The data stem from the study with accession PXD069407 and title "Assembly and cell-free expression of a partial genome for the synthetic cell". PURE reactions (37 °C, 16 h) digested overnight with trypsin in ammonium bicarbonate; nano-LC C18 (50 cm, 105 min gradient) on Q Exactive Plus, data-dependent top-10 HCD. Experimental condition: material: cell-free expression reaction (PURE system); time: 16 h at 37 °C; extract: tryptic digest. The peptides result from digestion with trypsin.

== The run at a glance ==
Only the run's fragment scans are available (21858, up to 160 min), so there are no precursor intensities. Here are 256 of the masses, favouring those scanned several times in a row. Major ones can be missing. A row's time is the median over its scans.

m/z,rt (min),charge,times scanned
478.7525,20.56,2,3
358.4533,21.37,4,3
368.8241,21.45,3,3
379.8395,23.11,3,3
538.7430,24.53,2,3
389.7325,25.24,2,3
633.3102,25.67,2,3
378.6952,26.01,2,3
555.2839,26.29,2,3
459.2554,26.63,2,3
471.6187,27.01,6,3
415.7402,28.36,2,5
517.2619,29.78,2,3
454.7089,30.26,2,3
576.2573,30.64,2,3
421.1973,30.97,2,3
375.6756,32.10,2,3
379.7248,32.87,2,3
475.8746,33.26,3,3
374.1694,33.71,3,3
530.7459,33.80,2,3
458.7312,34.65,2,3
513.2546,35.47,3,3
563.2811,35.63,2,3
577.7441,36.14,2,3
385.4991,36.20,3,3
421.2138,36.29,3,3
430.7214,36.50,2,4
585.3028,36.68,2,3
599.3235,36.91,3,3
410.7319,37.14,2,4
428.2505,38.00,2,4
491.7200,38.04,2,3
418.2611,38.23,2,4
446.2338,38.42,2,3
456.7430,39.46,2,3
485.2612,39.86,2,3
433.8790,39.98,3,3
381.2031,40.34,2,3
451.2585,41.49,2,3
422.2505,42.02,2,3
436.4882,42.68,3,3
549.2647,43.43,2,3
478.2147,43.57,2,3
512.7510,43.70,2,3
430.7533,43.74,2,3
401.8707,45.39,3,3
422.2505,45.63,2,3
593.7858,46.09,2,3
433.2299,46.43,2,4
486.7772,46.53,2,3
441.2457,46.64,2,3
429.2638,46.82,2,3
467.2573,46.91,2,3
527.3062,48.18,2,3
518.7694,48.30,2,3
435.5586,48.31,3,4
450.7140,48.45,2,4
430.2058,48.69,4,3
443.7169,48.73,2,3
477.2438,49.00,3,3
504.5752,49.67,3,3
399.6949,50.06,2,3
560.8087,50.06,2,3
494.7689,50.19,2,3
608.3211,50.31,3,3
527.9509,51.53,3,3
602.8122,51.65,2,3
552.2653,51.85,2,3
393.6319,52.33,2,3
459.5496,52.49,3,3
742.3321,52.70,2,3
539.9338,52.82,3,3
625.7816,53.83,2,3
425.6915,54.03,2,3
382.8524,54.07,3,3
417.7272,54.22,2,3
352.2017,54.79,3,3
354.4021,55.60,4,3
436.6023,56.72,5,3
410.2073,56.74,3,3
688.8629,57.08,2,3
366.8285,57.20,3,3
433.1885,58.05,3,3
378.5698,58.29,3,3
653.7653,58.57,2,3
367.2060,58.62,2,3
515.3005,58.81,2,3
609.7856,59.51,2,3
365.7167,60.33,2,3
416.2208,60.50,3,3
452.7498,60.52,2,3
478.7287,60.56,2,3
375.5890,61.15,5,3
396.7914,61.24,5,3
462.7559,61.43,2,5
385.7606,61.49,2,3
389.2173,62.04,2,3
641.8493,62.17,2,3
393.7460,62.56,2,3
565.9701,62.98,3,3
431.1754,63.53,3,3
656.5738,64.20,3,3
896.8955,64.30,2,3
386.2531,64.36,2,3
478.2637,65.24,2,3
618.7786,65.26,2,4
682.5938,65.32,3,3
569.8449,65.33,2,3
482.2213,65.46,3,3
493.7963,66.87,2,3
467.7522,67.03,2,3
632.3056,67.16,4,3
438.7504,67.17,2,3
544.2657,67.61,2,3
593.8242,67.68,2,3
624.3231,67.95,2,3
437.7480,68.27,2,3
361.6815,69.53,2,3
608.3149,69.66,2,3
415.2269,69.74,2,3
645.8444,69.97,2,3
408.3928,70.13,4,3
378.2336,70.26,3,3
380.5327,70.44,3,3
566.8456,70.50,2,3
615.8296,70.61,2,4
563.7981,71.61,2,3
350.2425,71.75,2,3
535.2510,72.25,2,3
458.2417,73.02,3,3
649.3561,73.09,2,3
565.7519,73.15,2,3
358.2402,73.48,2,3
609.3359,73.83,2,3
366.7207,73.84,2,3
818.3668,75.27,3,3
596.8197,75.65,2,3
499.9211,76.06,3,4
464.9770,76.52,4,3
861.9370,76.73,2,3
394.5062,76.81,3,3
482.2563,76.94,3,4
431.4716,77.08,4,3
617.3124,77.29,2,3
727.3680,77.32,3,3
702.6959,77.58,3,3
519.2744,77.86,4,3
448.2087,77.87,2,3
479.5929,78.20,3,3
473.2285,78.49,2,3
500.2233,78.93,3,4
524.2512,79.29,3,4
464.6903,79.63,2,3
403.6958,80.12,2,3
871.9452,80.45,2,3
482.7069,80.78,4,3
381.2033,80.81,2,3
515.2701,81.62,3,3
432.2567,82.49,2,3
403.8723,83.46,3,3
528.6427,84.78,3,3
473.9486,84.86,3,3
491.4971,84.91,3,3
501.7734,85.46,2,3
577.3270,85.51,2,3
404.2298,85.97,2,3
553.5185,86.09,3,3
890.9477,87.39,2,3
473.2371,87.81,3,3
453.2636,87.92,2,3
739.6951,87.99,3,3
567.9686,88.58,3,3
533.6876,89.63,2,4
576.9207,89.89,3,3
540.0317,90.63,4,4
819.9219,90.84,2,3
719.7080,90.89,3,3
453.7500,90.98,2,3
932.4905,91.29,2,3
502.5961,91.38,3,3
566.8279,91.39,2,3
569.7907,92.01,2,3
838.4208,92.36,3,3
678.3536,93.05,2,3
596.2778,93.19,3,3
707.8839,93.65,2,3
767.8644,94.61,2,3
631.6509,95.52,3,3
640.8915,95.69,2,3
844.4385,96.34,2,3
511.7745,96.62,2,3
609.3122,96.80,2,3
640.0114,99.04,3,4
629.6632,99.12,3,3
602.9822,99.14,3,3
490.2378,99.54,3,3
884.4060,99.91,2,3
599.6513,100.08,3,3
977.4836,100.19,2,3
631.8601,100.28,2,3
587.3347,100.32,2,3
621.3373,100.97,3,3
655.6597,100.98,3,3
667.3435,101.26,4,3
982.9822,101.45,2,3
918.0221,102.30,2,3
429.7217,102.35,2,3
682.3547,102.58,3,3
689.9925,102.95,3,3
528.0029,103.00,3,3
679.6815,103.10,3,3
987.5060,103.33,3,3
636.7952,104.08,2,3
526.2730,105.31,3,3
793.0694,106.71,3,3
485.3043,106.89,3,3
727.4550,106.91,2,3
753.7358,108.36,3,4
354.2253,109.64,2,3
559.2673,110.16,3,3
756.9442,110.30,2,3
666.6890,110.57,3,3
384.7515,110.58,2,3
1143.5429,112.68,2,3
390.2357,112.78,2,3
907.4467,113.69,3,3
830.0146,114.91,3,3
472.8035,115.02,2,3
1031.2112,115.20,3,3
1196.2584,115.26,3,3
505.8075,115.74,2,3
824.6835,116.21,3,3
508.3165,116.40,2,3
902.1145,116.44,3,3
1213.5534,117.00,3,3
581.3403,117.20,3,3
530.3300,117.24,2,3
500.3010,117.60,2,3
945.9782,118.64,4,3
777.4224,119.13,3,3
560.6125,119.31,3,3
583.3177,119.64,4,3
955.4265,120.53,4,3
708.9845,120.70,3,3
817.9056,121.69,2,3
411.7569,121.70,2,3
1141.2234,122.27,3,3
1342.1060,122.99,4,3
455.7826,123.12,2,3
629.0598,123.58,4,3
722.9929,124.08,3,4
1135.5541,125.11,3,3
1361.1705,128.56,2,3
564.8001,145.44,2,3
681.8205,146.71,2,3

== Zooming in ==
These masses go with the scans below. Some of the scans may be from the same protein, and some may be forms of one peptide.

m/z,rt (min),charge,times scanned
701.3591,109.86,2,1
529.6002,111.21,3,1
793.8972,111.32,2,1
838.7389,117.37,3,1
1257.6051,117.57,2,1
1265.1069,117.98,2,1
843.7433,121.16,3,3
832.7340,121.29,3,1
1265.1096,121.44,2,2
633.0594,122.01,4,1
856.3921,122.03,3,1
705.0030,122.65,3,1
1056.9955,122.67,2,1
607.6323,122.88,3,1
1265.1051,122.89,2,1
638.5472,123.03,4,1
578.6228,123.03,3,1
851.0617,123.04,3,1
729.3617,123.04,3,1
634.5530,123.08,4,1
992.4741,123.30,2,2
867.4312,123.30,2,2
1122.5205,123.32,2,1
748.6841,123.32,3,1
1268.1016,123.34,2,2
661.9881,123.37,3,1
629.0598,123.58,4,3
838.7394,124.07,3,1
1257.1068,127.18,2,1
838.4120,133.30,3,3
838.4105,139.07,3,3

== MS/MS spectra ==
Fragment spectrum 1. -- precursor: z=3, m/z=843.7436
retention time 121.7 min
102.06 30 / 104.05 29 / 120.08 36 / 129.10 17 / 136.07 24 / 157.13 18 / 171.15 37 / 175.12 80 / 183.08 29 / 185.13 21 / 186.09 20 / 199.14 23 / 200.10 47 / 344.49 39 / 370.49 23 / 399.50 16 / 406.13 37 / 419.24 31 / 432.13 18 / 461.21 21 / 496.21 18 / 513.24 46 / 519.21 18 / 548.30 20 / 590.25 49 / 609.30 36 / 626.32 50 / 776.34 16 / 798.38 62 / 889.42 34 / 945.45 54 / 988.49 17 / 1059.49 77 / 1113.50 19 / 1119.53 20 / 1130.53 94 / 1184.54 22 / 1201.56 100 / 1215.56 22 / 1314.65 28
Interpreted peaks: 175.12 y1, 419.24 y3, 798.38 y6, 945.45 y7, 1059.49 y8, 1130.53 y9, 1201.56 y10, 1314.65 y11, 200.10 b2, 513.24 b5, 626.32 b6, 1215.56 b11, 1113.50 y9-NH3, 1184.54 y10-NH3, 183.08 b2-NH3, 496.21 b5-NH3, 609.30 b6-NH3, 157.13 int AI-CO, 185.13 int AI, 186.09 int NA, 406.13 int M(+15.99)EE, 461.21 int ALM(+15.99)E, 519.21 int LM(+15.99)EE, 102.06 imm(E), 104.05 imm(M), 120.08 imm(F), 136.07 imm(Y)
Best hit: AQQNAIALM(+15.99)EEIAANFSYEMIR
Estimated confidence: 0.99
Other possibilities: none

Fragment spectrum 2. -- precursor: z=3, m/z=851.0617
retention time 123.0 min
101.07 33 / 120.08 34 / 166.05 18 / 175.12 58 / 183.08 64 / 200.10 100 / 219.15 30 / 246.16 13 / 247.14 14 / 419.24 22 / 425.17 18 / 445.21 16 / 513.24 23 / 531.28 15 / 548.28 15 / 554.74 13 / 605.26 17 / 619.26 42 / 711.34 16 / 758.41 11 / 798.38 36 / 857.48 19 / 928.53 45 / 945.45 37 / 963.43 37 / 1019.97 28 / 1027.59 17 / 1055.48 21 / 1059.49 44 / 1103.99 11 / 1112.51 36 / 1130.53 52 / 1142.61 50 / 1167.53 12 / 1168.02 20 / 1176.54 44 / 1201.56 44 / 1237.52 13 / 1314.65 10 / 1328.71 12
Relative to scan 1, this peptide measures about 21.95 Da heavier. Shared peaks include scan 1's y1, y3, y6, y7, y8, y9, y10 and y11. Moved by the same mass: that scan's b11 to 1237.52.
Interpreted peaks: 175.12 y1, 419.24 y3, 548.28 y4, 798.38 y6, 945.45 y7, 1059.49 y8, 1130.53 y9, 1201.56 y10, 1314.65 y11, 963.43 y16^2, 1019.97 y17^2, 1055.48 y18^2, 1112.51 y19^2, 1176.54 y20^2, 200.10 b2, 513.24 b5, 1237.52 b11, 1103.99 y19-NH3^2, 1167.53 y20-H2O^2, 1168.02 y20-NH3^2, 183.08 b2-NH3, 425.17 b4-NH3, 101.07 imm(Q), 120.08 imm(F)
Best hit: AQQNAIALMEEIAANFSYEMIR with a potassium ion in place of a proton (+37.956 Da); the site is not settled
Estimated confidence: 0.90
Other possibilities: none

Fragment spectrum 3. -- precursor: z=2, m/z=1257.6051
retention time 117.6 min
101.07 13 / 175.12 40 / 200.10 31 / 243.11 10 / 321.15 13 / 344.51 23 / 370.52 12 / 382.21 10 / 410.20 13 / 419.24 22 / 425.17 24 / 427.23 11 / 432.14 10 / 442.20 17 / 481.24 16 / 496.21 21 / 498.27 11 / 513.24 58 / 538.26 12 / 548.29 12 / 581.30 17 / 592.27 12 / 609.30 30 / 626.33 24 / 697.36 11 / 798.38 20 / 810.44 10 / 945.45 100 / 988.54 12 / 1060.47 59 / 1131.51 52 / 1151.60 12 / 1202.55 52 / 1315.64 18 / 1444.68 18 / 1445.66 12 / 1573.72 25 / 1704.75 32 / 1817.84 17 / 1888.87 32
Relative to scan 1, the neutral mass is about 15.01 Da lighter. Recurring here: that scan's b2, b5, b6, y1, y3, y6 and y7.
Interpreted peaks: 175.12 y1, 419.24 y3, 548.29 y4, 798.38 y6, 945.45 y7, 1060.47 y8, 1131.51 y9, 1202.55 y10, 1315.64 y11, 1444.68 y12, 1573.72 y13, 1704.75 y14, 1817.84 y15, 1888.87 y16, 200.10 b2, 442.20 b4, 513.24 b5, 626.33 b6, 697.36 b7, 810.44 b8, 425.17 b4-NH3, 496.21 b5-NH3, 609.30 b6-NH3, 243.11 int QN, 427.23 int QNAI, 101.07 imm(Q)
Best hit: AQQNAIALMEEIAAN(+0.98)FSYEMIR
Estimated confidence: 0.99
Other possibilities: none

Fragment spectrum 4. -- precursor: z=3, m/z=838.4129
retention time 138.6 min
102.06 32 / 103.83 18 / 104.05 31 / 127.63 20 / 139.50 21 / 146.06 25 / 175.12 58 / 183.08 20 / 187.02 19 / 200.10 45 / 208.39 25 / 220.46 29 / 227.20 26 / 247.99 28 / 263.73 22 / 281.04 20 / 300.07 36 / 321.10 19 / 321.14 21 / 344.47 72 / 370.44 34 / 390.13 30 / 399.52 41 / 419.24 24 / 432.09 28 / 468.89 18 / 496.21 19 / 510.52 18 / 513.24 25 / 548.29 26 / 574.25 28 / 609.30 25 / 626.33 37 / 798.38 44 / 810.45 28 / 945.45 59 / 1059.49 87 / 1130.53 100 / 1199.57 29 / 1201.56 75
Compared with scan 3, the neutral mass is about 0.98 Da lighter. Shared peaks include scan 3's b5, b6, b8, y1, y3, y4, y6 and y7. Shifted by that mass: scan 3's y8 to 1059.49, y9 to 1130.53, y10 to 1201.56.
Interpreted peaks: 175.12 y1, 419.24 y3, 548.29 y4, 798.38 y6, 945.45 y7, 1059.49 y8, 1130.53 y9, 1201.56 y10, 200.10 b2, 513.24 b5, 626.33 b6, 810.45 b8, 1199.57 b11, 183.08 b2-NH3, 496.21 b5-NH3, 609.30 b6-NH3, 390.13 int MEE, 102.06 imm(E), 104.05 imm(M)
Best hit: AQQNAIALMEEIAANFSYEMIR
Estimated confidence: 0.99
Other possibilities: none

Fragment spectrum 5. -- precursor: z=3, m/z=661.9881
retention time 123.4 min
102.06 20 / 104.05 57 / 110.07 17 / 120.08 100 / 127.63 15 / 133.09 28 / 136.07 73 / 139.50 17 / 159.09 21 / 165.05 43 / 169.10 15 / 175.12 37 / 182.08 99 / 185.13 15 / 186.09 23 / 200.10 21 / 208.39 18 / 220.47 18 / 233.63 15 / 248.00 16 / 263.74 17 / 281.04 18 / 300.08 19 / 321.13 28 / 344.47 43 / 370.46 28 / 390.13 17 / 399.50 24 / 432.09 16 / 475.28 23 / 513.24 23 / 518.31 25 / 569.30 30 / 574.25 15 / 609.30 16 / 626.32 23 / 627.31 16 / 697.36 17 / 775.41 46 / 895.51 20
Relative to scan 4, this peptide measures about 529.27 Da lighter. Recurring here: that scan's b2, b5 and b6.
Interpreted peaks: 182.08 y1, 200.10 b2, 513.24 b5, 626.32 b6, 697.36 b7, 609.30 b6-NH3, 390.13 int MEE, 102.06 imm(E), 104.05 imm(M), 120.08 imm(F), 136.07 imm(Y)
Best hit: AQQNAIALMEEIAANFSY
Estimated confidence: 0.85
Other possibilities: none

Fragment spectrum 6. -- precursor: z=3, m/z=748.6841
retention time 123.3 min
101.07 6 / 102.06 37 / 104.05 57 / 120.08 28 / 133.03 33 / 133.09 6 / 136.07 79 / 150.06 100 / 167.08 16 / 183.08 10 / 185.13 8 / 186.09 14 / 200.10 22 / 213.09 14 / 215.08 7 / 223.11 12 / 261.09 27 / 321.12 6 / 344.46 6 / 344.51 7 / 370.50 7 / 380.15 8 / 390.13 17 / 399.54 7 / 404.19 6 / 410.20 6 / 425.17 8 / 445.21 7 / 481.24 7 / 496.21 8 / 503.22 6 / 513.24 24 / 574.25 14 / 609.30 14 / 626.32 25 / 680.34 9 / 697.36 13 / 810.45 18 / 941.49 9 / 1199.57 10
Against scan 5, this peptide measures about 260.09 Da heavier. The peaks in common include that scan's b2, b5, b6 and b7.
Interpreted peaks: 150.06 y1, 200.10 b2, 513.24 b5, 626.32 b6, 697.36 b7, 810.45 b8, 941.49 b9, 1199.57 b11, 261.09 y2-H2O, 183.08 b2-NH3, 425.17 b4-NH3, 496.21 b5-NH3, 609.30 b6-NH3, 680.34 b7-NH3, 185.13 int AI, 186.09 int NA, 380.15 int SYE, 390.13 int MEE, 404.19 int AANF, 445.21 int ALME, 503.22 int LMEE, 101.07 imm(Q), 102.06 imm(E), 104.05 imm(M), 120.08 imm(F), 136.07 imm(Y)
Best hit: AQQNAIALMEEIAANFSYEM
Estimated confidence: 0.90
Other possibilities: none

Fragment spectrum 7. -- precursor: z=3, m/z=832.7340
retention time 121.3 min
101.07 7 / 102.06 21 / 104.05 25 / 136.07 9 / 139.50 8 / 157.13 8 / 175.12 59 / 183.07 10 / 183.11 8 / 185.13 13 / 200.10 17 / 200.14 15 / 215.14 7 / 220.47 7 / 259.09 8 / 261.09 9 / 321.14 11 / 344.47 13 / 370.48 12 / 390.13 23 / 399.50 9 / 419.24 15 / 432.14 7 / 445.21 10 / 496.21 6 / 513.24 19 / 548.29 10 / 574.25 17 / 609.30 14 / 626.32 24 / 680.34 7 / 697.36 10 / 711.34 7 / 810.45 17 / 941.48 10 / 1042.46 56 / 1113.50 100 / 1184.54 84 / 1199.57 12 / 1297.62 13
Compared with scan 4, the neutral mass is about 17.04 Da lighter. Shared peaks include that scan's b2, b5, b6, b8, b11, y1, y3 and y4. Moved by the same mass: that scan's y8 to 1042.46, y9 to 1113.50, y10 to 1184.54.
Interpreted peaks: 175.12 y1, 419.24 y3, 548.29 y4, 711.34 y5, 1042.46 y8, 1113.50 y9, 1184.54 y10, 1297.62 y11, 200.10 b2, 513.24 b5, 626.32 b6, 697.36 b7, 810.45 b8, 941.48 b9, 1199.57 b11, 183.07 b2-NH3, 496.21 b5-NH3, 609.30 b6-NH3, 680.34 b7-NH3, 157.13 int AI-CO, 185.13 int AI, 259.09 int EE, 261.09 int ME, 390.13 int MEE, 445.21 int ALME, 101.07 imm(Q), 102.06 imm(E), 104.05 imm(M), 136.07 imm(Y)
Best hit: AQQNAIALMEEIAAN(-17.03)FSYEMIR
Estimated confidence: 0.70
Other possibilities: none

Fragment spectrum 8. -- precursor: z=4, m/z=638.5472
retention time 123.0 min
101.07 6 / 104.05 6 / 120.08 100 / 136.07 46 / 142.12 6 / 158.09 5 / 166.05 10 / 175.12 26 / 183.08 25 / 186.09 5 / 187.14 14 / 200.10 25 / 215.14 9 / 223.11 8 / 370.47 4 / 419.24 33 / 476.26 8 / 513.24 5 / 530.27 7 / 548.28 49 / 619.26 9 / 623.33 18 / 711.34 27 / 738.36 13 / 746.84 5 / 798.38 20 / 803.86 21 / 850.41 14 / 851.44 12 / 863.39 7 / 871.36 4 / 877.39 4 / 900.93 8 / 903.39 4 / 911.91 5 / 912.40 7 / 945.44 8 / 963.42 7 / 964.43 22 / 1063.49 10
Interpreted peaks: 175.12 y1, 419.24 y3, 548.28 y4, 711.34 y5, 798.38 y6, 945.44 y7, 871.36 y14^2, 963.42 y16^2, 200.10 b2, 513.24 b5, 158.09 y1-NH3, 530.27 y4-H2O, 183.08 b2-NH3, 186.09 int NA, 101.07 imm(Q), 104.05 imm(M), 120.08 imm(F), 136.07 imm(Y)
Best hit: AQQNAIALMEEIAANFSYEMIR + a calcium ion in place of two protons (+37.947 Da) (site open)
Estimated confidence: 0.40
Other possibilities: none

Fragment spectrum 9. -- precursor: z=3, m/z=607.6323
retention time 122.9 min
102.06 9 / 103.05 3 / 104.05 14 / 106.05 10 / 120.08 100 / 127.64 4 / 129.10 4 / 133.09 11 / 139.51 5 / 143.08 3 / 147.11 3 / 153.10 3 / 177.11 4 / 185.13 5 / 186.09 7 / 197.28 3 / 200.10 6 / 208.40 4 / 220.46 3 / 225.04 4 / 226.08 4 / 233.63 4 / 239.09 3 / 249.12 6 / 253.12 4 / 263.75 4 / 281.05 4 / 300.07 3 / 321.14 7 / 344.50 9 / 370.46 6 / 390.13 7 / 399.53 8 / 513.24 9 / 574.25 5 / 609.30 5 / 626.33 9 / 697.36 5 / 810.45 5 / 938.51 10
Compared with scan 5, this peptide measures about 163.07 Da lighter. Recurring here: that scan's b2, b5, b6 and b7.
Interpreted peaks: 106.05 y1, 253.12 y2, 200.10 b2, 513.24 b5, 626.33 b6, 697.36 b7, 810.45 b8, 609.30 b6-NH3, 143.08 int AA, 185.13 int AI, 186.09 int NA, 390.13 int MEE, 102.06 imm(E), 104.05 imm(M), 120.08 imm(F)
Best hit: AQQNAIALMEEIAANFS
Estimated confidence: 0.90
Other possibilities: none

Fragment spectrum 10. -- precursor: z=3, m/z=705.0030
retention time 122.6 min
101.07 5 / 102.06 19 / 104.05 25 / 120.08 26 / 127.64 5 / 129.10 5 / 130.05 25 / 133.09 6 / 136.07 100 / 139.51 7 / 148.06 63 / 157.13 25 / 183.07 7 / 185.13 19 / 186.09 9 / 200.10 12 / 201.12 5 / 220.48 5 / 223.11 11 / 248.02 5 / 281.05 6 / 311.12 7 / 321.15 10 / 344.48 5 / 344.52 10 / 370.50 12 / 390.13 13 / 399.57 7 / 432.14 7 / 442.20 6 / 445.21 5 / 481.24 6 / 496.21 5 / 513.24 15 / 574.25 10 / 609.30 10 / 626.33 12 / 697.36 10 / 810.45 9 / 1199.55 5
Relative to scan 5, the neutral mass is about 129.04 Da heavier. Recurring here: scan 5's b2, b5, b6 and b7. Moved by the same mass: that scan's y1 to 311.12 (y2 here).
Interpreted peaks: 148.06 y1, 311.12 y2, 200.10 b2, 442.20 b4, 513.24 b5, 626.33 b6, 697.36 b7, 810.45 b8, 130.05 y1-H2O, 183.07 b2-NH3, 496.21 b5-NH3, 609.30 b6-NH3, 157.13 int AI-CO, 185.13 int AI, 186.09 int NA, 390.13 int MEE, 445.21 int ALME, 101.07 imm(Q), 102.06 imm(E), 104.05 imm(M), 120.08 imm(F), 136.07 imm(Y)
Best hit: AQQNAIALMEEIAANFSYE
Estimated confidence: 0.99
Other possibilities: none

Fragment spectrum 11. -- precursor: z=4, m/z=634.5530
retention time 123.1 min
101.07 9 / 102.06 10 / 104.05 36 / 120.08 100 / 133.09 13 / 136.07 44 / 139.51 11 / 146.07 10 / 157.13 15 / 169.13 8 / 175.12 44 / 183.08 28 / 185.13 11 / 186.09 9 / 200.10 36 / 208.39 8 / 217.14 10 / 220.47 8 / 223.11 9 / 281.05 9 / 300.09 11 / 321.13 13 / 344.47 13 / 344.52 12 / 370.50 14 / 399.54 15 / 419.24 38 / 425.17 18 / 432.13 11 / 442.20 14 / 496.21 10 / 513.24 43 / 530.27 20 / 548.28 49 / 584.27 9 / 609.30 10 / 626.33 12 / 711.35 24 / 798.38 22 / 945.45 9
Interpreted peaks: 175.12 y1, 419.24 y3, 548.28 y4, 711.35 y5, 798.38 y6, 945.45 y7, 200.10 b2, 442.20 b4, 513.24 b5, 626.33 b6, 530.27 y4-H2O, 183.08 b2-NH3, 425.17 b4-NH3, 496.21 b5-NH3, 609.30 b6-NH3, 157.13 int AI-CO, 185.13 int AI, 186.09 int NA, 101.07 imm(Q), 102.06 imm(E), 104.05 imm(M), 120.08 imm(F), 136.07 imm(Y)
Best hit: AQQNAIALMEEIAANFSYEMIR with a sodium ion in place of a proton (+21.982 Da) (unlocalised)
Estimated confidence: 0.40
Other possibilities: none

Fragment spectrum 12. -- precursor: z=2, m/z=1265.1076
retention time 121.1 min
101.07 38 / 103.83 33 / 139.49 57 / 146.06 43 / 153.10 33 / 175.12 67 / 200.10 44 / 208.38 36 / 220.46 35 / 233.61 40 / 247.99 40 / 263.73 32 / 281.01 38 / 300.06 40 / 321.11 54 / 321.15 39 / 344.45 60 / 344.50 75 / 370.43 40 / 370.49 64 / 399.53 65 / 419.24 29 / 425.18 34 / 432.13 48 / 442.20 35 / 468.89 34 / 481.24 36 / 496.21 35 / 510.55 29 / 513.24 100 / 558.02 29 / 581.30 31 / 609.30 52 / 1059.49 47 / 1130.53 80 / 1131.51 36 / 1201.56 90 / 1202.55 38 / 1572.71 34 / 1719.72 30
Same neutral mass as scan 1, in a different charge state. Shared peaks include scan 1's b2, b5, y1, y3, y8, y9 and y10.
Interpreted peaks: 175.12 y1, 419.24 y3, 1059.49 y8, 1130.53 y9, 1201.56 y10, 1572.71 y13, 200.10 b2, 442.20 b4, 513.24 b5, 425.18 b4-NH3, 496.21 b5-NH3, 609.30 b6-NH3, 101.07 imm(Q)
Best hit: AQQNAIALM(+15.99)EEIAANFSYEMIR
Estimated confidence: 0.90
Other possibilities: none

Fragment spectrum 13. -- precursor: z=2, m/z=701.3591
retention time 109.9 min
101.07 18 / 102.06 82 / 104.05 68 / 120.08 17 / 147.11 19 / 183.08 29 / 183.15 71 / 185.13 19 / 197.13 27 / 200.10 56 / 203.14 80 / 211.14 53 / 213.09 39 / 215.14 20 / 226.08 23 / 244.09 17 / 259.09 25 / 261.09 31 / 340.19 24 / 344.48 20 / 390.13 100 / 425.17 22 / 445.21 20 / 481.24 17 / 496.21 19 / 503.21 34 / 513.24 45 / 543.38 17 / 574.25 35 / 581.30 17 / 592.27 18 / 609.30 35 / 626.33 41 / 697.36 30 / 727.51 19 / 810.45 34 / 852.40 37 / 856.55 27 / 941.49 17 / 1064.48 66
Relative to scan 9, this peptide measures about 419.17 Da lighter. The peaks in common include that scan's b2, b5, b6, b7 and b8.
Interpreted peaks: 203.14 y2, 592.27 y5, 200.10 b2, 513.24 b5, 626.33 b6, 697.36 b7, 810.45 b8, 941.49 b9, 185.13 y2-H2O, 574.25 y5-H2O, 183.08 b2-NH3, 425.17 b4-NH3, 496.21 b5-NH3, 609.30 b6-NH3, 390.13 int MEE, 445.21 int ALME, 503.21 int LMEE, 101.07 imm(Q), 102.06 imm(E), 104.05 imm(M)
Best hit: AQQNAIALMEEIA
Estimated confidence: 0.99
Other possibilities: none

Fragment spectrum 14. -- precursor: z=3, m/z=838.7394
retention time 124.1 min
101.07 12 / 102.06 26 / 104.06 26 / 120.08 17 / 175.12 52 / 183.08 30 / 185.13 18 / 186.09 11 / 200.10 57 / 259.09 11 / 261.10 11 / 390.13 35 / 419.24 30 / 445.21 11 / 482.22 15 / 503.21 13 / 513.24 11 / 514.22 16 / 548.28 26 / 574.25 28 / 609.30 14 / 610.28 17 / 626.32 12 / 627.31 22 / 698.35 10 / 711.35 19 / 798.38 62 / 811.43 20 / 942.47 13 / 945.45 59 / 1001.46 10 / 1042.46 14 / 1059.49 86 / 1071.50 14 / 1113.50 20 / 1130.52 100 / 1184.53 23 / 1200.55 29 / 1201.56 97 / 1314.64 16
The same neutral mass as scan 3, at another charge, but 6 min later. A modification may sit on another residue here, which would move the fragments between the two sites. The peaks in common include that scan's b2, y1, y3, y4, y6 and y7.
Interpreted peaks: 175.12 y1, 419.24 y3, 548.28 y4, 711.35 y5, 798.38 y6, 945.45 y7, 1059.49 y8, 1130.52 y9, 1201.56 y10, 1314.64 y11, 200.10 b2, 514.22 b5, 627.31 b6, 698.35 b7, 811.43 b8, 942.47 b9, 1071.50 b10, 1200.55 b11, 1042.46 y8-NH3, 1113.50 y9-NH3, 1184.53 y10-NH3, 183.08 b2-NH3, 609.30 b6-H2O, 610.28 b6-NH3, 259.09 int EE, 390.13 int MEE, 445.21 int ALME, 503.21 int LMEE, 104.06 imm(M), 120.08 imm(F)
Best hit: AQQN(+0.98)AIALMEEIAANFSYEMIR
Estimated confidence: 0.85
Other possibilities: AQQ(+0.98)NAIALMEEIAANFSYEMIR [0.10]

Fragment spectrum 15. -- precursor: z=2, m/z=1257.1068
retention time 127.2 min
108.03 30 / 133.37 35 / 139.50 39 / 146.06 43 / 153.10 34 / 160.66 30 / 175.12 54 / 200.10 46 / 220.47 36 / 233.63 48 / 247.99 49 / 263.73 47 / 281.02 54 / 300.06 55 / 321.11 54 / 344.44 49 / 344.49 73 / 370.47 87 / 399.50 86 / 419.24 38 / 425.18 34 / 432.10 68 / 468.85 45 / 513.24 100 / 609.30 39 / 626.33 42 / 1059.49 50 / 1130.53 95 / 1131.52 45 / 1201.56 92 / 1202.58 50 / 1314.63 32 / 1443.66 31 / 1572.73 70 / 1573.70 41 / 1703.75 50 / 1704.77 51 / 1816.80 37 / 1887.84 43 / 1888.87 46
Same neutral mass as scan 4, at another charge, but 11 min earlier. Shared peaks include that scan's b2, b5, b6, y1, y3, y8, y9 and y10.
Interpreted peaks: 175.12 y1, 419.24 y3, 1059.49 y8, 1130.53 y9, 1201.56 y10, 1314.63 y11, 1572.73 y13, 1703.75 y14, 200.10 b2, 513.24 b5, 626.33 b6, 425.18 b4-NH3, 609.30 b6-NH3
Best hit: AQQNAIALMEEIAANFSYEMIR
Estimated confidence: 0.99
Other possibilities: none

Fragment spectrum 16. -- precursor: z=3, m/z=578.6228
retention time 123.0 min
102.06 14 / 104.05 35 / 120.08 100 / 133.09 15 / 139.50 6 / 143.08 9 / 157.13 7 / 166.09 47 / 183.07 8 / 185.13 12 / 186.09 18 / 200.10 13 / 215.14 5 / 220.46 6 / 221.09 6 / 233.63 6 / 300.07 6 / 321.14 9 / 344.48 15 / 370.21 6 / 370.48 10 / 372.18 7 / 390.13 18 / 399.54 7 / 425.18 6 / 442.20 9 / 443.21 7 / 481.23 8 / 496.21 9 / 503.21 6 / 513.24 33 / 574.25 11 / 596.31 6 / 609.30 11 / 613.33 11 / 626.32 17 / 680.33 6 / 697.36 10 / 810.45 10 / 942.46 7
Compared with scan 9, the neutral mass is about 87.03 Da lighter. Recurring here: scan 9's b2, b5, b6, b7 and b8. Moved by the same mass: that scan's y2 to 166.09 (y1 here).
Interpreted peaks: 166.09 y1, 200.10 b2, 442.20 b4, 513.24 b5, 626.32 b6, 697.36 b7, 810.45 b8, 183.07 b2-NH3, 425.18 b4-NH3, 496.21 b5-NH3, 609.30 b6-NH3, 680.33 b7-NH3, 143.08 int AA, 157.13 int AI-CO, 185.13 int AI, 186.09 int NA, 370.21 int NAIA, 372.18 int EEI, 390.13 int MEE, 443.21 int EEIA, 503.21 int LMEE, 102.06 imm(E), 104.05 imm(M), 120.08 imm(F)
Best hit: AQQNAIALMEEIAANF
Estimated confidence: 0.90
Other possibilities: none

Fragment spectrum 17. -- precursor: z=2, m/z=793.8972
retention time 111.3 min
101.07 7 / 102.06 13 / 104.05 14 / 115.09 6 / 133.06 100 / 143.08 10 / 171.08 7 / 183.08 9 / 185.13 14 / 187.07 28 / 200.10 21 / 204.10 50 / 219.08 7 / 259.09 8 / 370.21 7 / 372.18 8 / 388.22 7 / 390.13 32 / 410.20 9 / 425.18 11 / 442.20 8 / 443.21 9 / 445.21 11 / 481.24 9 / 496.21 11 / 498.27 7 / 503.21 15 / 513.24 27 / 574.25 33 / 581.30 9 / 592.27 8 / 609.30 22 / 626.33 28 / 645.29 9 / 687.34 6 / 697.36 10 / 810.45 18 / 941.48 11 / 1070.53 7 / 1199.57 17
Compared with scan 16, the neutral mass is about 147.07 Da lighter. Shared peaks include scan 16's b2, b4, b5, b6, b7 and b8.
Interpreted peaks: 133.06 y1, 204.10 y2, 388.22 y4, 200.10 b2, 442.20 b4, 513.24 b5, 626.33 b6, 697.36 b7, 810.45 b8, 941.48 b9, 1070.53 b10, 1199.57 b11, 187.07 y2-NH3, 370.21 y4-H2O, 183.08 b2-NH3, 425.18 b4-NH3, 496.21 b5-NH3, 609.30 b6-NH3, 115.09 int AA-CO, 143.08 int AA, 185.13 int AI, 259.09 int EE, 372.18 int EEI, 390.13 int MEE, 443.21 int EEIA, 445.21 int ALME, 503.21 int LMEE, 101.07 imm(Q), 102.06 imm(E), 104.05 imm(M)
Best hit: AQQNAIALMEEIAAN
Estimated confidence: 0.99
Other possibilities: none

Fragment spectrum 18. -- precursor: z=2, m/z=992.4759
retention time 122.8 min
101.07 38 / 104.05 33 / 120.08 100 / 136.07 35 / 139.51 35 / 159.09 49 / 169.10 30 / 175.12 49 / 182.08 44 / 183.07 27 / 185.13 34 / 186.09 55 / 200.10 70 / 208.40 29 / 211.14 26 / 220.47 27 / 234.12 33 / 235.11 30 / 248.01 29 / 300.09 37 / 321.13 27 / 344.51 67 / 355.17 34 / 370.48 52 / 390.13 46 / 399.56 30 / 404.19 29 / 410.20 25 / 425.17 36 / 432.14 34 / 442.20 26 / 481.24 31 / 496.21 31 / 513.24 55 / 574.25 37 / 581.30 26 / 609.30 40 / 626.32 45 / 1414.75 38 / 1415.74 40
The same neutral mass as scan 5, at another charge. The peaks in common include that scan's b2, b5, b6 and y1.
Interpreted peaks: 182.08 y1, 200.10 b2, 442.20 b4, 513.24 b5, 626.32 b6, 183.07 b2-NH3, 425.17 b4-NH3, 496.21 b5-NH3, 609.30 b6-NH3, 390.13 int MEE, 404.19 int AANF, 101.07 imm(Q), 104.05 imm(M), 120.08 imm(F), 136.07 imm(Y)
Best hit: AQQNAIALMEEIAANFSY
Estimated confidence: 0.85
Other possibilities: none

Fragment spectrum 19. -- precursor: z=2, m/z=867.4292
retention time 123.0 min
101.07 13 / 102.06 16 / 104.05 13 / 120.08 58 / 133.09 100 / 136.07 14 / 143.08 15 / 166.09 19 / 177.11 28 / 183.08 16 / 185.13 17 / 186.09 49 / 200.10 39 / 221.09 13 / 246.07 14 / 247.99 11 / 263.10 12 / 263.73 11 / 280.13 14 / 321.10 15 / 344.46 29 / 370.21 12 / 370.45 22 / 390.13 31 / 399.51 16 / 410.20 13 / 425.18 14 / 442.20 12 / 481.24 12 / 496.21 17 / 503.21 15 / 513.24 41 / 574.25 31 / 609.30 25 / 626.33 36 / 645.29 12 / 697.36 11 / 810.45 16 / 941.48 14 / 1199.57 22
The same neutral mass as scan 16, in a different charge state and at about the same time. Recurring here: that scan's b2, b4, b5, b6, b7, b8 and y1.
Interpreted peaks: 166.09 y1, 280.13 y2, 200.10 b2, 442.20 b4, 513.24 b5, 626.33 b6, 697.36 b7, 810.45 b8, 941.48 b9, 1199.57 b11, 263.10 y2-NH3, 183.08 b2-NH3, 425.18 b4-NH3, 496.21 b5-NH3, 609.30 b6-NH3, 143.08 int AA, 185.13 int AI, 186.09 int NA, 370.21 int NAIA, 390.13 int MEE, 503.21 int LMEE, 101.07 imm(Q), 102.06 imm(E), 104.05 imm(M), 120.08 imm(F)
Best hit: AQQNAIALMEEIAANF
Estimated confidence: 0.99
Other possibilities: none

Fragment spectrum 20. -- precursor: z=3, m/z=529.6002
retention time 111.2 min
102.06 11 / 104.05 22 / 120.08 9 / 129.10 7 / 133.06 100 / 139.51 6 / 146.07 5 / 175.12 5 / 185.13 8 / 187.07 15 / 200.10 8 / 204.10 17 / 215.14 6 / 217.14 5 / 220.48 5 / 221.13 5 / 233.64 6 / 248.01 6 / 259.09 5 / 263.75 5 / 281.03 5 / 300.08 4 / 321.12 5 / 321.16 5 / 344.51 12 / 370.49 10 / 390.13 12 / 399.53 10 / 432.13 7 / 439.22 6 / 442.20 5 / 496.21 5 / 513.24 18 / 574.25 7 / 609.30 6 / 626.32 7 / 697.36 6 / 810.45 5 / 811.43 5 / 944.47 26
The same neutral mass as scan 17, at another charge and at about the same time. Recurring here: scan 17's b2, b4, b5, b6, b7, b8, y1 and y2.
Interpreted peaks: 133.06 y1, 204.10 y2, 200.10 b2, 442.20 b4, 513.24 b5, 626.32 b6, 697.36 b7, 810.45 b8, 187.07 y2-NH3, 496.21 b5-NH3, 609.30 b6-NH3, 185.13 int AI, 259.09 int EE, 390.13 int MEE, 102.06 imm(E), 104.05 imm(M)
Best hit: AQQNAIALMEEIAAN
Estimated confidence: 0.99
Other possibilities: none

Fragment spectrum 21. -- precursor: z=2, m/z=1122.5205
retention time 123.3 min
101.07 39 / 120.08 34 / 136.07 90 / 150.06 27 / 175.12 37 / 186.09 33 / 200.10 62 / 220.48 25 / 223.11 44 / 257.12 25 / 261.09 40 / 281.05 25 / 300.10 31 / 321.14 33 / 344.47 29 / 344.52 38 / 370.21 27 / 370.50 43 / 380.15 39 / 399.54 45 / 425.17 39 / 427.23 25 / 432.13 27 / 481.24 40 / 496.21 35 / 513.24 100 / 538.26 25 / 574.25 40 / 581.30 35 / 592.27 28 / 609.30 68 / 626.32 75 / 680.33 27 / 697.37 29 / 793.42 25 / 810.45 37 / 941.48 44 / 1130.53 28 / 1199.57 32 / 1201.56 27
Same neutral mass as scan 6, at another charge and at about the same time. Recurring here: that scan's b2, b5, b6, b7, b8, b9, b11 and y1.
Interpreted peaks: 150.06 y1, 200.10 b2, 513.24 b5, 626.32 b6, 697.37 b7, 810.45 b8, 941.48 b9, 1199.57 b11, 261.09 y2-H2O, 425.17 b4-NH3, 496.21 b5-NH3, 609.30 b6-NH3, 680.33 b7-NH3, 793.42 b8-NH3, 186.09 int NA, 257.12 int QQ, 370.21 int NAIA, 427.23 int QNAI, 101.07 imm(Q), 120.08 imm(F), 136.07 imm(Y)
Best hit: AQQNAIALMEEIAANFSYEM
Estimated confidence: 0.90
Other possibilities: none

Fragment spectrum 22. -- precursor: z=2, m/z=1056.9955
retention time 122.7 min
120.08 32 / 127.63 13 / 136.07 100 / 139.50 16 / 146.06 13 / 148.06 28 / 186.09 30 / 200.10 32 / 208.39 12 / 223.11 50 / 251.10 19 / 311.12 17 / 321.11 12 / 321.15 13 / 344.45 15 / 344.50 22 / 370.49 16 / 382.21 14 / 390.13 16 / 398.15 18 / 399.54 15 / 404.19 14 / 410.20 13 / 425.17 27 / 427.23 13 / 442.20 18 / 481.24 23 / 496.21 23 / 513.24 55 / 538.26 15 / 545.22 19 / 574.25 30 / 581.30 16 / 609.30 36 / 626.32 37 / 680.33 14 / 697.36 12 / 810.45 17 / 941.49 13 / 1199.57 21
Same neutral mass as scan 10, in a different charge state and at about the same time. Recurring here: scan 10's b2, b4, b5, b6, b7, b8, y1 and y2.
Interpreted peaks: 148.06 y1, 311.12 y2, 398.15 y3, 545.22 y4, 200.10 b2, 442.20 b4, 513.24 b5, 626.32 b6, 697.36 b7, 810.45 b8, 941.49 b9, 1199.57 b11, 425.17 b4-NH3, 496.21 b5-NH3, 609.30 b6-NH3, 680.33 b7-NH3, 186.09 int NA, 223.11 int SY-CO, 251.10 int SY, 390.13 int MEE, 404.19 int AANF, 427.23 int QNAI, 120.08 imm(F), 136.07 imm(Y)
Best hit: AQQNAIALMEEIAANFSYE
Estimated confidence: 0.99
Other possibilities: none

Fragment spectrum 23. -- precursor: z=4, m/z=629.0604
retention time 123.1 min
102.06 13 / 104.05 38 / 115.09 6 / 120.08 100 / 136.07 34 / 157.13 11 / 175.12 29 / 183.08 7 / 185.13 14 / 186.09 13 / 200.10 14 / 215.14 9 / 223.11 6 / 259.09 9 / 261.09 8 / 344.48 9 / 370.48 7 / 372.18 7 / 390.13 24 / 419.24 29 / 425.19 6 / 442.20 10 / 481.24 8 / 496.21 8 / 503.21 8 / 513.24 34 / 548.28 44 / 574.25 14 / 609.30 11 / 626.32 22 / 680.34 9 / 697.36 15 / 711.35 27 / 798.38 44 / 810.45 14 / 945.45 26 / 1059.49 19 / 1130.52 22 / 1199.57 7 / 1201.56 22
The same neutral mass as scan 4, in a different charge state, but 15 min earlier. Recurring here: that scan's y1, y3, y4, y6, y7, y8, y9 and y10.
Interpreted peaks: 175.12 y1, 419.24 y3, 548.28 y4, 711.35 y5, 798.38 y6, 945.45 y7, 1059.49 y8, 1130.52 y9, 1201.56 y10, 200.10 b2, 442.20 b4, 513.24 b5, 626.32 b6, 697.36 b7, 810.45 b8, 1199.57 b11, 183.08 b2-NH3, 496.21 b5-NH3, 609.30 b6-NH3, 680.34 b7-NH3, 157.13 int AI-CO, 185.13 int AI, 186.09 int NA, 259.09 int EE, 261.09 int ME, 372.18 int EEI, 390.13 int MEE, 503.21 int LMEE, 102.06 imm(E), 104.05 imm(M), 120.08 imm(F), 136.07 imm(Y)
Best hit: AQQNAIALMEEIAANFSYEMIR
Estimated confidence: 0.99
Other possibilities: none

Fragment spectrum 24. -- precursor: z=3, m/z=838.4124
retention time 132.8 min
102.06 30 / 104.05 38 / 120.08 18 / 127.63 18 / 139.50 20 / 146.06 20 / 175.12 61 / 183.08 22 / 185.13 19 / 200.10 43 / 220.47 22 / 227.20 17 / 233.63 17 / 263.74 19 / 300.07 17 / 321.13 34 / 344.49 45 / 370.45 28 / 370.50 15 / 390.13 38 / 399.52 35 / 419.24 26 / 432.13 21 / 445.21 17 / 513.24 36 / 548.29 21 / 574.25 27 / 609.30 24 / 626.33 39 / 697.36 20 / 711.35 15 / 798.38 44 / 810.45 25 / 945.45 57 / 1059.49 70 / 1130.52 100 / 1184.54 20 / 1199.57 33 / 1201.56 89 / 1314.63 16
The same precursor as scan 4, but 6 min earlier. The peaks in common include scan 4's y1, y3, y4, y6, y7, y8, y9 and y10.
Interpreted peaks: 175.12 y1, 419.24 y3, 548.29 y4, 711.35 y5, 798.38 y6, 945.45 y7, 1059.49 y8, 1130.52 y9, 1201.56 y10, 1314.63 y11, 200.10 b2, 513.24 b5, 626.33 b6, 697.36 b7, 810.45 b8, 1199.57 b11, 1184.54 y10-NH3, 183.08 b2-NH3, 609.30 b6-NH3, 185.13 int AI, 390.13 int MEE, 445.21 int ALME, 102.06 imm(E), 104.05 imm(M), 120.08 imm(F)
Best hit: AQQNAIALMEEIAANFSYEMIR
Estimated confidence: 0.99
Other possibilities: none

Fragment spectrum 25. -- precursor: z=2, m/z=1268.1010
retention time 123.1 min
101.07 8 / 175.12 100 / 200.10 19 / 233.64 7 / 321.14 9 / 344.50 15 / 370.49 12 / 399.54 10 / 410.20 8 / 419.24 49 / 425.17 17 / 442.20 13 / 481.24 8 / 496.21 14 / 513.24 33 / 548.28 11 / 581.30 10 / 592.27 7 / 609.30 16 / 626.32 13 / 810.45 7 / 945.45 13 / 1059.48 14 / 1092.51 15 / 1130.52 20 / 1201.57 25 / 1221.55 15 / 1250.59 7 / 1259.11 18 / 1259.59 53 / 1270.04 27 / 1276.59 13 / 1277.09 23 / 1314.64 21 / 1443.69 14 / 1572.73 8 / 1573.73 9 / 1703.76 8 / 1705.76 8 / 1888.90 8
Compared with scan 4, this peptide measures about 21.97 Da heavier. Recurring here: scan 4's b6, y1, y3, y4, y7, y8, y9 and y10. Moved by the same mass: scan 4's b11 to 1221.55.
Interpreted peaks: 175.12 y1, 419.24 y3, 548.28 y4, 945.45 y7, 1059.48 y8, 1130.52 y9, 1201.57 y10, 1314.64 y11, 1443.69 y12, 200.10 b2, 442.20 b4, 513.24 b5, 626.32 b6, 1092.51 b10, 1221.55 b11, 425.17 b4-NH3, 496.21 b5-NH3, 609.30 b6-NH3, 1572.73 b15-H2O, 1573.73 b15-NH3, 1259.59 precursor-NH3^2, 101.07 imm(Q)
Best hit: AQQNAIALMEEIAANFSYEMIR + a sodium ion in place of a proton (+21.982 Da) (site open)
Estimated confidence: 0.90
Other possibilities: none

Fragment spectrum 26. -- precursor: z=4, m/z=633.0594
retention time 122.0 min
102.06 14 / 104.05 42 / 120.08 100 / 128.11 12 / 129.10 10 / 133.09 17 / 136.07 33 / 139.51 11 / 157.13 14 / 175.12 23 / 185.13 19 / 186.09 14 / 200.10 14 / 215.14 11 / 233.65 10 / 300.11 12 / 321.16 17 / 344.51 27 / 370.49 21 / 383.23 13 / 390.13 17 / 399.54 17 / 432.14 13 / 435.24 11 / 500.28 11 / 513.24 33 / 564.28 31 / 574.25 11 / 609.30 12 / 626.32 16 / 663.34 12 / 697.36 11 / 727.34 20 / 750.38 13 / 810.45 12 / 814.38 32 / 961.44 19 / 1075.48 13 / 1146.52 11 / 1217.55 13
Same neutral mass as scan 1, at another charge and at about the same time. A modification may sit on another residue here, which would move the fragments between the two sites. The peaks in common include scan 1's b2, b5, b6 and y1.
Interpreted peaks: 175.12 y1, 435.24 y3, 564.28 y4, 727.34 y5, 814.38 y6, 961.44 y7, 1075.48 y8, 1146.52 y9, 1217.55 y10, 200.10 b2, 513.24 b5, 626.32 b6, 697.36 b7, 810.45 b8, 500.28 y4-CH4SO, 663.34 y5-CH4SO, 750.38 y6-CH4SO, 609.30 b6-NH3, 157.13 int AI-CO, 185.13 int AI, 186.09 int NA, 390.13 int MEE, 102.06 imm(E), 104.05 imm(M), 120.08 imm(F), 136.07 imm(Y)
Best hit: AQQNAIALMEEIAANFSYEM(+15.99)IR
Estimated confidence: 0.99
Other possibilities: none

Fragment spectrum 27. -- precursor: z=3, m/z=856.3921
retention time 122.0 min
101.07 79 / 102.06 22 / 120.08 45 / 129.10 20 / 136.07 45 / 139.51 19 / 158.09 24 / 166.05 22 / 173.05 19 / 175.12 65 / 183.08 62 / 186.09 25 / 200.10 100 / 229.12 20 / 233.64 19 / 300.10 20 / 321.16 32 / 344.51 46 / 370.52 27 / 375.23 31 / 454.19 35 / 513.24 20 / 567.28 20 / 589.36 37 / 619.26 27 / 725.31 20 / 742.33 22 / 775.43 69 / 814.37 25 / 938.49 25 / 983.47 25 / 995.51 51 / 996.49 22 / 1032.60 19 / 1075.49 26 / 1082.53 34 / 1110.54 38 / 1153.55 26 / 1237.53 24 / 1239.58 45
Interpreted peaks: 175.12 y1, 814.37 y6, 1075.49 y8, 200.10 b2, 513.24 b5, 1237.53 b11, 158.09 y1-NH3, 1082.53 y9-CH4SO, 1239.58 y21-H2O^2, 183.08 b2-NH3, 101.07 imm(Q), 102.06 imm(E), 120.08 imm(F), 136.07 imm(Y)
Best hit: AQQNAIALMEEIAANFSYEM(+15.99)IR and a calcium ion in place of two protons (+37.947 Da), position not fixed by the fragments
Estimated confidence: 0.40
Other possibilities: none

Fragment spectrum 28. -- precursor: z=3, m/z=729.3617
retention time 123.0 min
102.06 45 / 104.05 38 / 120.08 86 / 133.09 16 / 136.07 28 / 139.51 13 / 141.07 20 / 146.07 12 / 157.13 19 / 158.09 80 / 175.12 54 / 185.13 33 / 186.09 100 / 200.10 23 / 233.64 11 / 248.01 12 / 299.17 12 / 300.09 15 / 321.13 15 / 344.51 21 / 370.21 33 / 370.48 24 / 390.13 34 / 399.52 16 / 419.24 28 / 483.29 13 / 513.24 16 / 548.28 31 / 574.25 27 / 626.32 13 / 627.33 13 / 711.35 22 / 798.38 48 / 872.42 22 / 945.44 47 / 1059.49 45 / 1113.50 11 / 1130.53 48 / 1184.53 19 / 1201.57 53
Compared with scan 15, the neutral mass is about 327.14 Da lighter. Recurring here: that scan's y1, y3, y8, y9 and y10.
Interpreted peaks: 175.12 y1, 419.24 y3, 548.28 y4, 711.35 y5, 798.38 y6, 945.44 y7, 1059.49 y8, 1130.53 y9, 1201.57 y10, 186.09 b2, 299.17 b3, 370.21 b4, 483.29 b5, 872.42 b8, 1113.50 y9-NH3, 1184.53 y10-NH3, 158.09 a2, 157.13 int AI-CO, 185.13 int AI, 390.13 int MEE, 102.06 imm(E), 104.05 imm(M), 120.08 imm(F), 136.07 imm(Y)
Best hit: NAIALMEEIAANFSYEMIR
Estimated confidence: 0.99
Other possibilities: none

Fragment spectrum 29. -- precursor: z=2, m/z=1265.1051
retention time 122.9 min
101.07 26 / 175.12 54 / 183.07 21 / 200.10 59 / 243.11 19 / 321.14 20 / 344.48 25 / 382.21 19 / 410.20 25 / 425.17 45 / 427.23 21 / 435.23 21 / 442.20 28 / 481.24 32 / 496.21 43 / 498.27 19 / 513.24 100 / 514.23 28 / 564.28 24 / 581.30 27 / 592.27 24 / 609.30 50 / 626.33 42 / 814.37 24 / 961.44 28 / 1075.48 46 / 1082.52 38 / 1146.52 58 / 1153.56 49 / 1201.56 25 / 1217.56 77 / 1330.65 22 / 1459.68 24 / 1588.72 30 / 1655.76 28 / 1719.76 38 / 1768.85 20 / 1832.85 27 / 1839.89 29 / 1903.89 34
Same precursor as scan 12, but 2 min later. A modification may sit on another residue here, which would move the fragments between the two sites. The peaks in common include scan 12's b2, b4, b5 and y1.
Interpreted peaks: 175.12 y1, 435.23 y3, 564.28 y4, 814.37 y6, 961.44 y7, 1075.48 y8, 1146.52 y9, 1217.56 y10, 1330.65 y11, 1459.68 y12, 1588.72 y13, 1719.76 y14, 1832.85 y15, 1903.89 y16, 200.10 b2, 442.20 b4, 513.24 b5, 626.33 b6, 1082.52 y9-CH4SO, 1153.56 y10-CH4SO, 1655.76 y14-CH4SO, 1768.85 y15-CH4SO, 1839.89 y16-CH4SO, 183.07 b2-NH3, 425.17 b4-NH3, 496.21 b5-NH3, 609.30 b6-NH3, 243.11 int QN, 427.23 int QNAI, 101.07 imm(Q)
Best hit: AQQNAIALMEEIAANFSYEM(+15.99)IR
Estimated confidence: 0.99
Other possibilities: none

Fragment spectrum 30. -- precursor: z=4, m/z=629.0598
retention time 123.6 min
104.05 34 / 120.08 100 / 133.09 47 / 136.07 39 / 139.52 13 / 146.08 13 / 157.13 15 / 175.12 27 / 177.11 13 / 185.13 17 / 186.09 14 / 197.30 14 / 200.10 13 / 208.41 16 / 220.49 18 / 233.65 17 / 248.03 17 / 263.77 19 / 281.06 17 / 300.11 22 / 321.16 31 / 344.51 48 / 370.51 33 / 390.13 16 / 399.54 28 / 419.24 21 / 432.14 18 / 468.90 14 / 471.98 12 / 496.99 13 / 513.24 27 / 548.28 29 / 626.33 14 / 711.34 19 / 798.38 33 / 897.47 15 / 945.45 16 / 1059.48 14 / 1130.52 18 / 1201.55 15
Same precursor as scan 23. The peaks in common include scan 23's y3, y4, y5, y6, y7, y8, y9 and y10.
Interpreted peaks: 175.12 y1, 419.24 y3, 548.28 y4, 711.34 y5, 798.38 y6, 945.45 y7, 1059.48 y8, 1130.52 y9, 1201.55 y10, 200.10 b2, 513.24 b5, 626.33 b6, 157.13 int AI-CO, 185.13 int AI, 186.09 int NA, 390.13 int MEE, 104.05 imm(M), 120.08 imm(F), 136.07 imm(Y)
Best hit: AQQNAIALMEEIAANFSYEMIR
Estimated confidence: 0.99
Other possibilities: none

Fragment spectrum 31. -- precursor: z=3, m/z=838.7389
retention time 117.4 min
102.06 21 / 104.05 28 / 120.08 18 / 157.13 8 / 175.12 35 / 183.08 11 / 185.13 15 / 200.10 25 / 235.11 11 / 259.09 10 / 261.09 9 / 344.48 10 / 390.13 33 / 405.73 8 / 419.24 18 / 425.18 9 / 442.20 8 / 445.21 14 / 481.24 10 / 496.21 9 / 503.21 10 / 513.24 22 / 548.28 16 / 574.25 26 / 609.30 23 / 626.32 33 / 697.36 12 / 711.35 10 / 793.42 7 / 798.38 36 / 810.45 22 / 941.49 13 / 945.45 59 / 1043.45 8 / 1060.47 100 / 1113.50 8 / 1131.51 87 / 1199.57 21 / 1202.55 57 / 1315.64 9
Same neutral mass as scan 3, at another charge and at about the same time. Shared peaks include that scan's y3, y4, y6, y7, y8, y9, y10 and y11.
Interpreted peaks: 175.12 y1, 419.24 y3, 548.28 y4, 711.35 y5, 798.38 y6, 945.45 y7, 1060.47 y8, 1131.51 y9, 1202.55 y10, 1315.64 y11, 200.10 b2, 442.20 b4, 513.24 b5, 626.32 b6, 697.36 b7, 810.45 b8, 941.49 b9, 1199.57 b11, 1043.45 y8-NH3, 1113.50 y9-H2O, 183.08 b2-NH3, 425.18 b4-NH3, 496.21 b5-NH3, 609.30 b6-NH3, 793.42 b8-NH3, 157.13 int AI-CO, 185.13 int AI, 235.11 int FS, 259.09 int EE, 261.09 int ME, 390.13 int MEE, 445.21 int ALME, 503.21 int LMEE, 102.06 imm(E), 104.05 imm(M), 120.08 imm(F)
Best hit: AQQNAIALMEEIAAN(+0.98)FSYEMIR
Estimated confidence: 0.99
Other possibilities: none

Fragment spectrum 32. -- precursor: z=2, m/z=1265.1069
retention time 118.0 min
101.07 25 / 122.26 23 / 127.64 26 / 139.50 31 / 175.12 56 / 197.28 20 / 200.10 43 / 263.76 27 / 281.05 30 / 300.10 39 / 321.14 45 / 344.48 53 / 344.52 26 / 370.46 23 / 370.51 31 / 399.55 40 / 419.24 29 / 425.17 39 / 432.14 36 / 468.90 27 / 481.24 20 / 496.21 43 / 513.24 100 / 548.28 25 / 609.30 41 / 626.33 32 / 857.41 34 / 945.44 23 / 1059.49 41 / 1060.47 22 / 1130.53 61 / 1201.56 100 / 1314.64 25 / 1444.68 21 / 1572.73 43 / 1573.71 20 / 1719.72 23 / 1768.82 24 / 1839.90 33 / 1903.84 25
The same precursor as scan 12, but 3 min earlier. The peaks in common include scan 12's b2, b5, y1, y3, y8, y9, y10 and y13.
Interpreted peaks: 175.12 y1, 419.24 y3, 548.28 y4, 945.44 y7, 1059.49 y8, 1130.53 y9, 1201.56 y10, 1314.64 y11, 1572.73 y13, 200.10 b2, 513.24 b5, 626.33 b6, 1839.90 y16-CH4SO, 425.17 b4-NH3, 496.21 b5-NH3, 609.30 b6-NH3, 101.07 imm(Q)
Best hit: AQQNAIALM(+15.99)EEIAANFSYEMIR
Estimated confidence: 0.99
Other possibilities: none

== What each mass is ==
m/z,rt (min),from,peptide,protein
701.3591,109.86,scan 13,AQQNAIALMEEIA,plsB
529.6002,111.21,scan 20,AQQNAIALMEEIAAN,plsB
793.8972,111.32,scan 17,AQQNAIALMEEIAAN,plsB
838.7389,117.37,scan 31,AQQNAIALMEEIAAN(+0.98)FSYEMIR,plsB
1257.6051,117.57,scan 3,AQQNAIALMEEIAAN(+0.98)FSYEMIR,plsB
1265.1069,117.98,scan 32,AQQNAIALM(+15.99)EEIAANFSYEMIR,plsB
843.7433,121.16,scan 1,AQQNAIALM(+15.99)EEIAANFSYEMIR,plsB
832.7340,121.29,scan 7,AQQNAIALMEEIAAN(-17.03)FSYEMIR (uncertain),"plsB, if the peptide is right"
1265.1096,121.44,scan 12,AQQNAIALM(+15.99)EEIAANFSYEMIR,plsB
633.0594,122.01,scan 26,AQQNAIALMEEIAANFSYEM(+15.99)IR,plsB
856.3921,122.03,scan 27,AQQNAIALMEEIAANFSYEM(+15.99)IR with a calcium ion in place of two protons (+37.947 Da) (unlocalised) (only a guess),"plsB, if the peptide is right"
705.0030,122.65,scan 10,AQQNAIALMEEIAANFSYE,plsB
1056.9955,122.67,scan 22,AQQNAIALMEEIAANFSYE,plsB
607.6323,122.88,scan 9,AQQNAIALMEEIAANFS,plsB
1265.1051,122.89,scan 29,AQQNAIALMEEIAANFSYEM(+15.99)IR,plsB
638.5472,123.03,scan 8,AQQNAIALMEEIAANFSYEMIR with a calcium ion in place of two protons (+37.947 Da) (unlocalised) (only a guess),"plsB, if the peptide is right"
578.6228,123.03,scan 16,AQQNAIALMEEIAANF,plsB
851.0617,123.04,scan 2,AQQNAIALMEEIAANFSYEMIR with a potassium ion in place of a proton (+37.956 Da) (unlocalised),plsB
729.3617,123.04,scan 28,NAIALMEEIAANFSYEMIR,plsB
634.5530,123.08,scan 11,"AQQNAIALMEEIAANFSYEMIR, carrying a sodium ion in place of a proton (+21.982 Da) at an undetermined site (only a guess)","plsB, if the peptide is right"
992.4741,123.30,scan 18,AQQNAIALMEEIAANFSY,plsB
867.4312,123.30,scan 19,AQQNAIALMEEIAANF,plsB
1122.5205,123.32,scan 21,AQQNAIALMEEIAANFSYEM,plsB
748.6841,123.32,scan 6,AQQNAIALMEEIAANFSYEM,plsB
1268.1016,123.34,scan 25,AQQNAIALMEEIAANFSYEMIR with a sodium ion in place of a proton (+21.982 Da); the site is not settled,plsB
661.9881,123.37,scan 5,AQQNAIALMEEIAANFSY,plsB
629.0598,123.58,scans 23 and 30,AQQNAIALMEEIAANFSYEMIR,plsB
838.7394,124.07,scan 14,AQQN(+0.98)AIALMEEIAANFSYEMIR (site uncertain),plsB
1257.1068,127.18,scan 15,AQQNAIALMEEIAANFSYEMIR,plsB
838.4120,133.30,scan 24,AQQNAIALMEEIAANFSYEMIR,plsB
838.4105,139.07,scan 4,AQQNAIALMEEIAANFSYEMIR,plsB

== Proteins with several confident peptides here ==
- Scans 1, 2, 3, 4, 5, 6, 9, 10, 12, 13, 14, 15, 16, 17, 18, 19, 20, 21, 22, 23, 24, 25, 26, 28, 29, 30, 31 and 32: 9 peptides of Glycerol-3-phosphate acyltransferase (plsB, P0A7A7, Escherichia coli). These scans cover residues 244-265 of its 807 residues. Scans 7, 8, 11 and 27 may belong here too.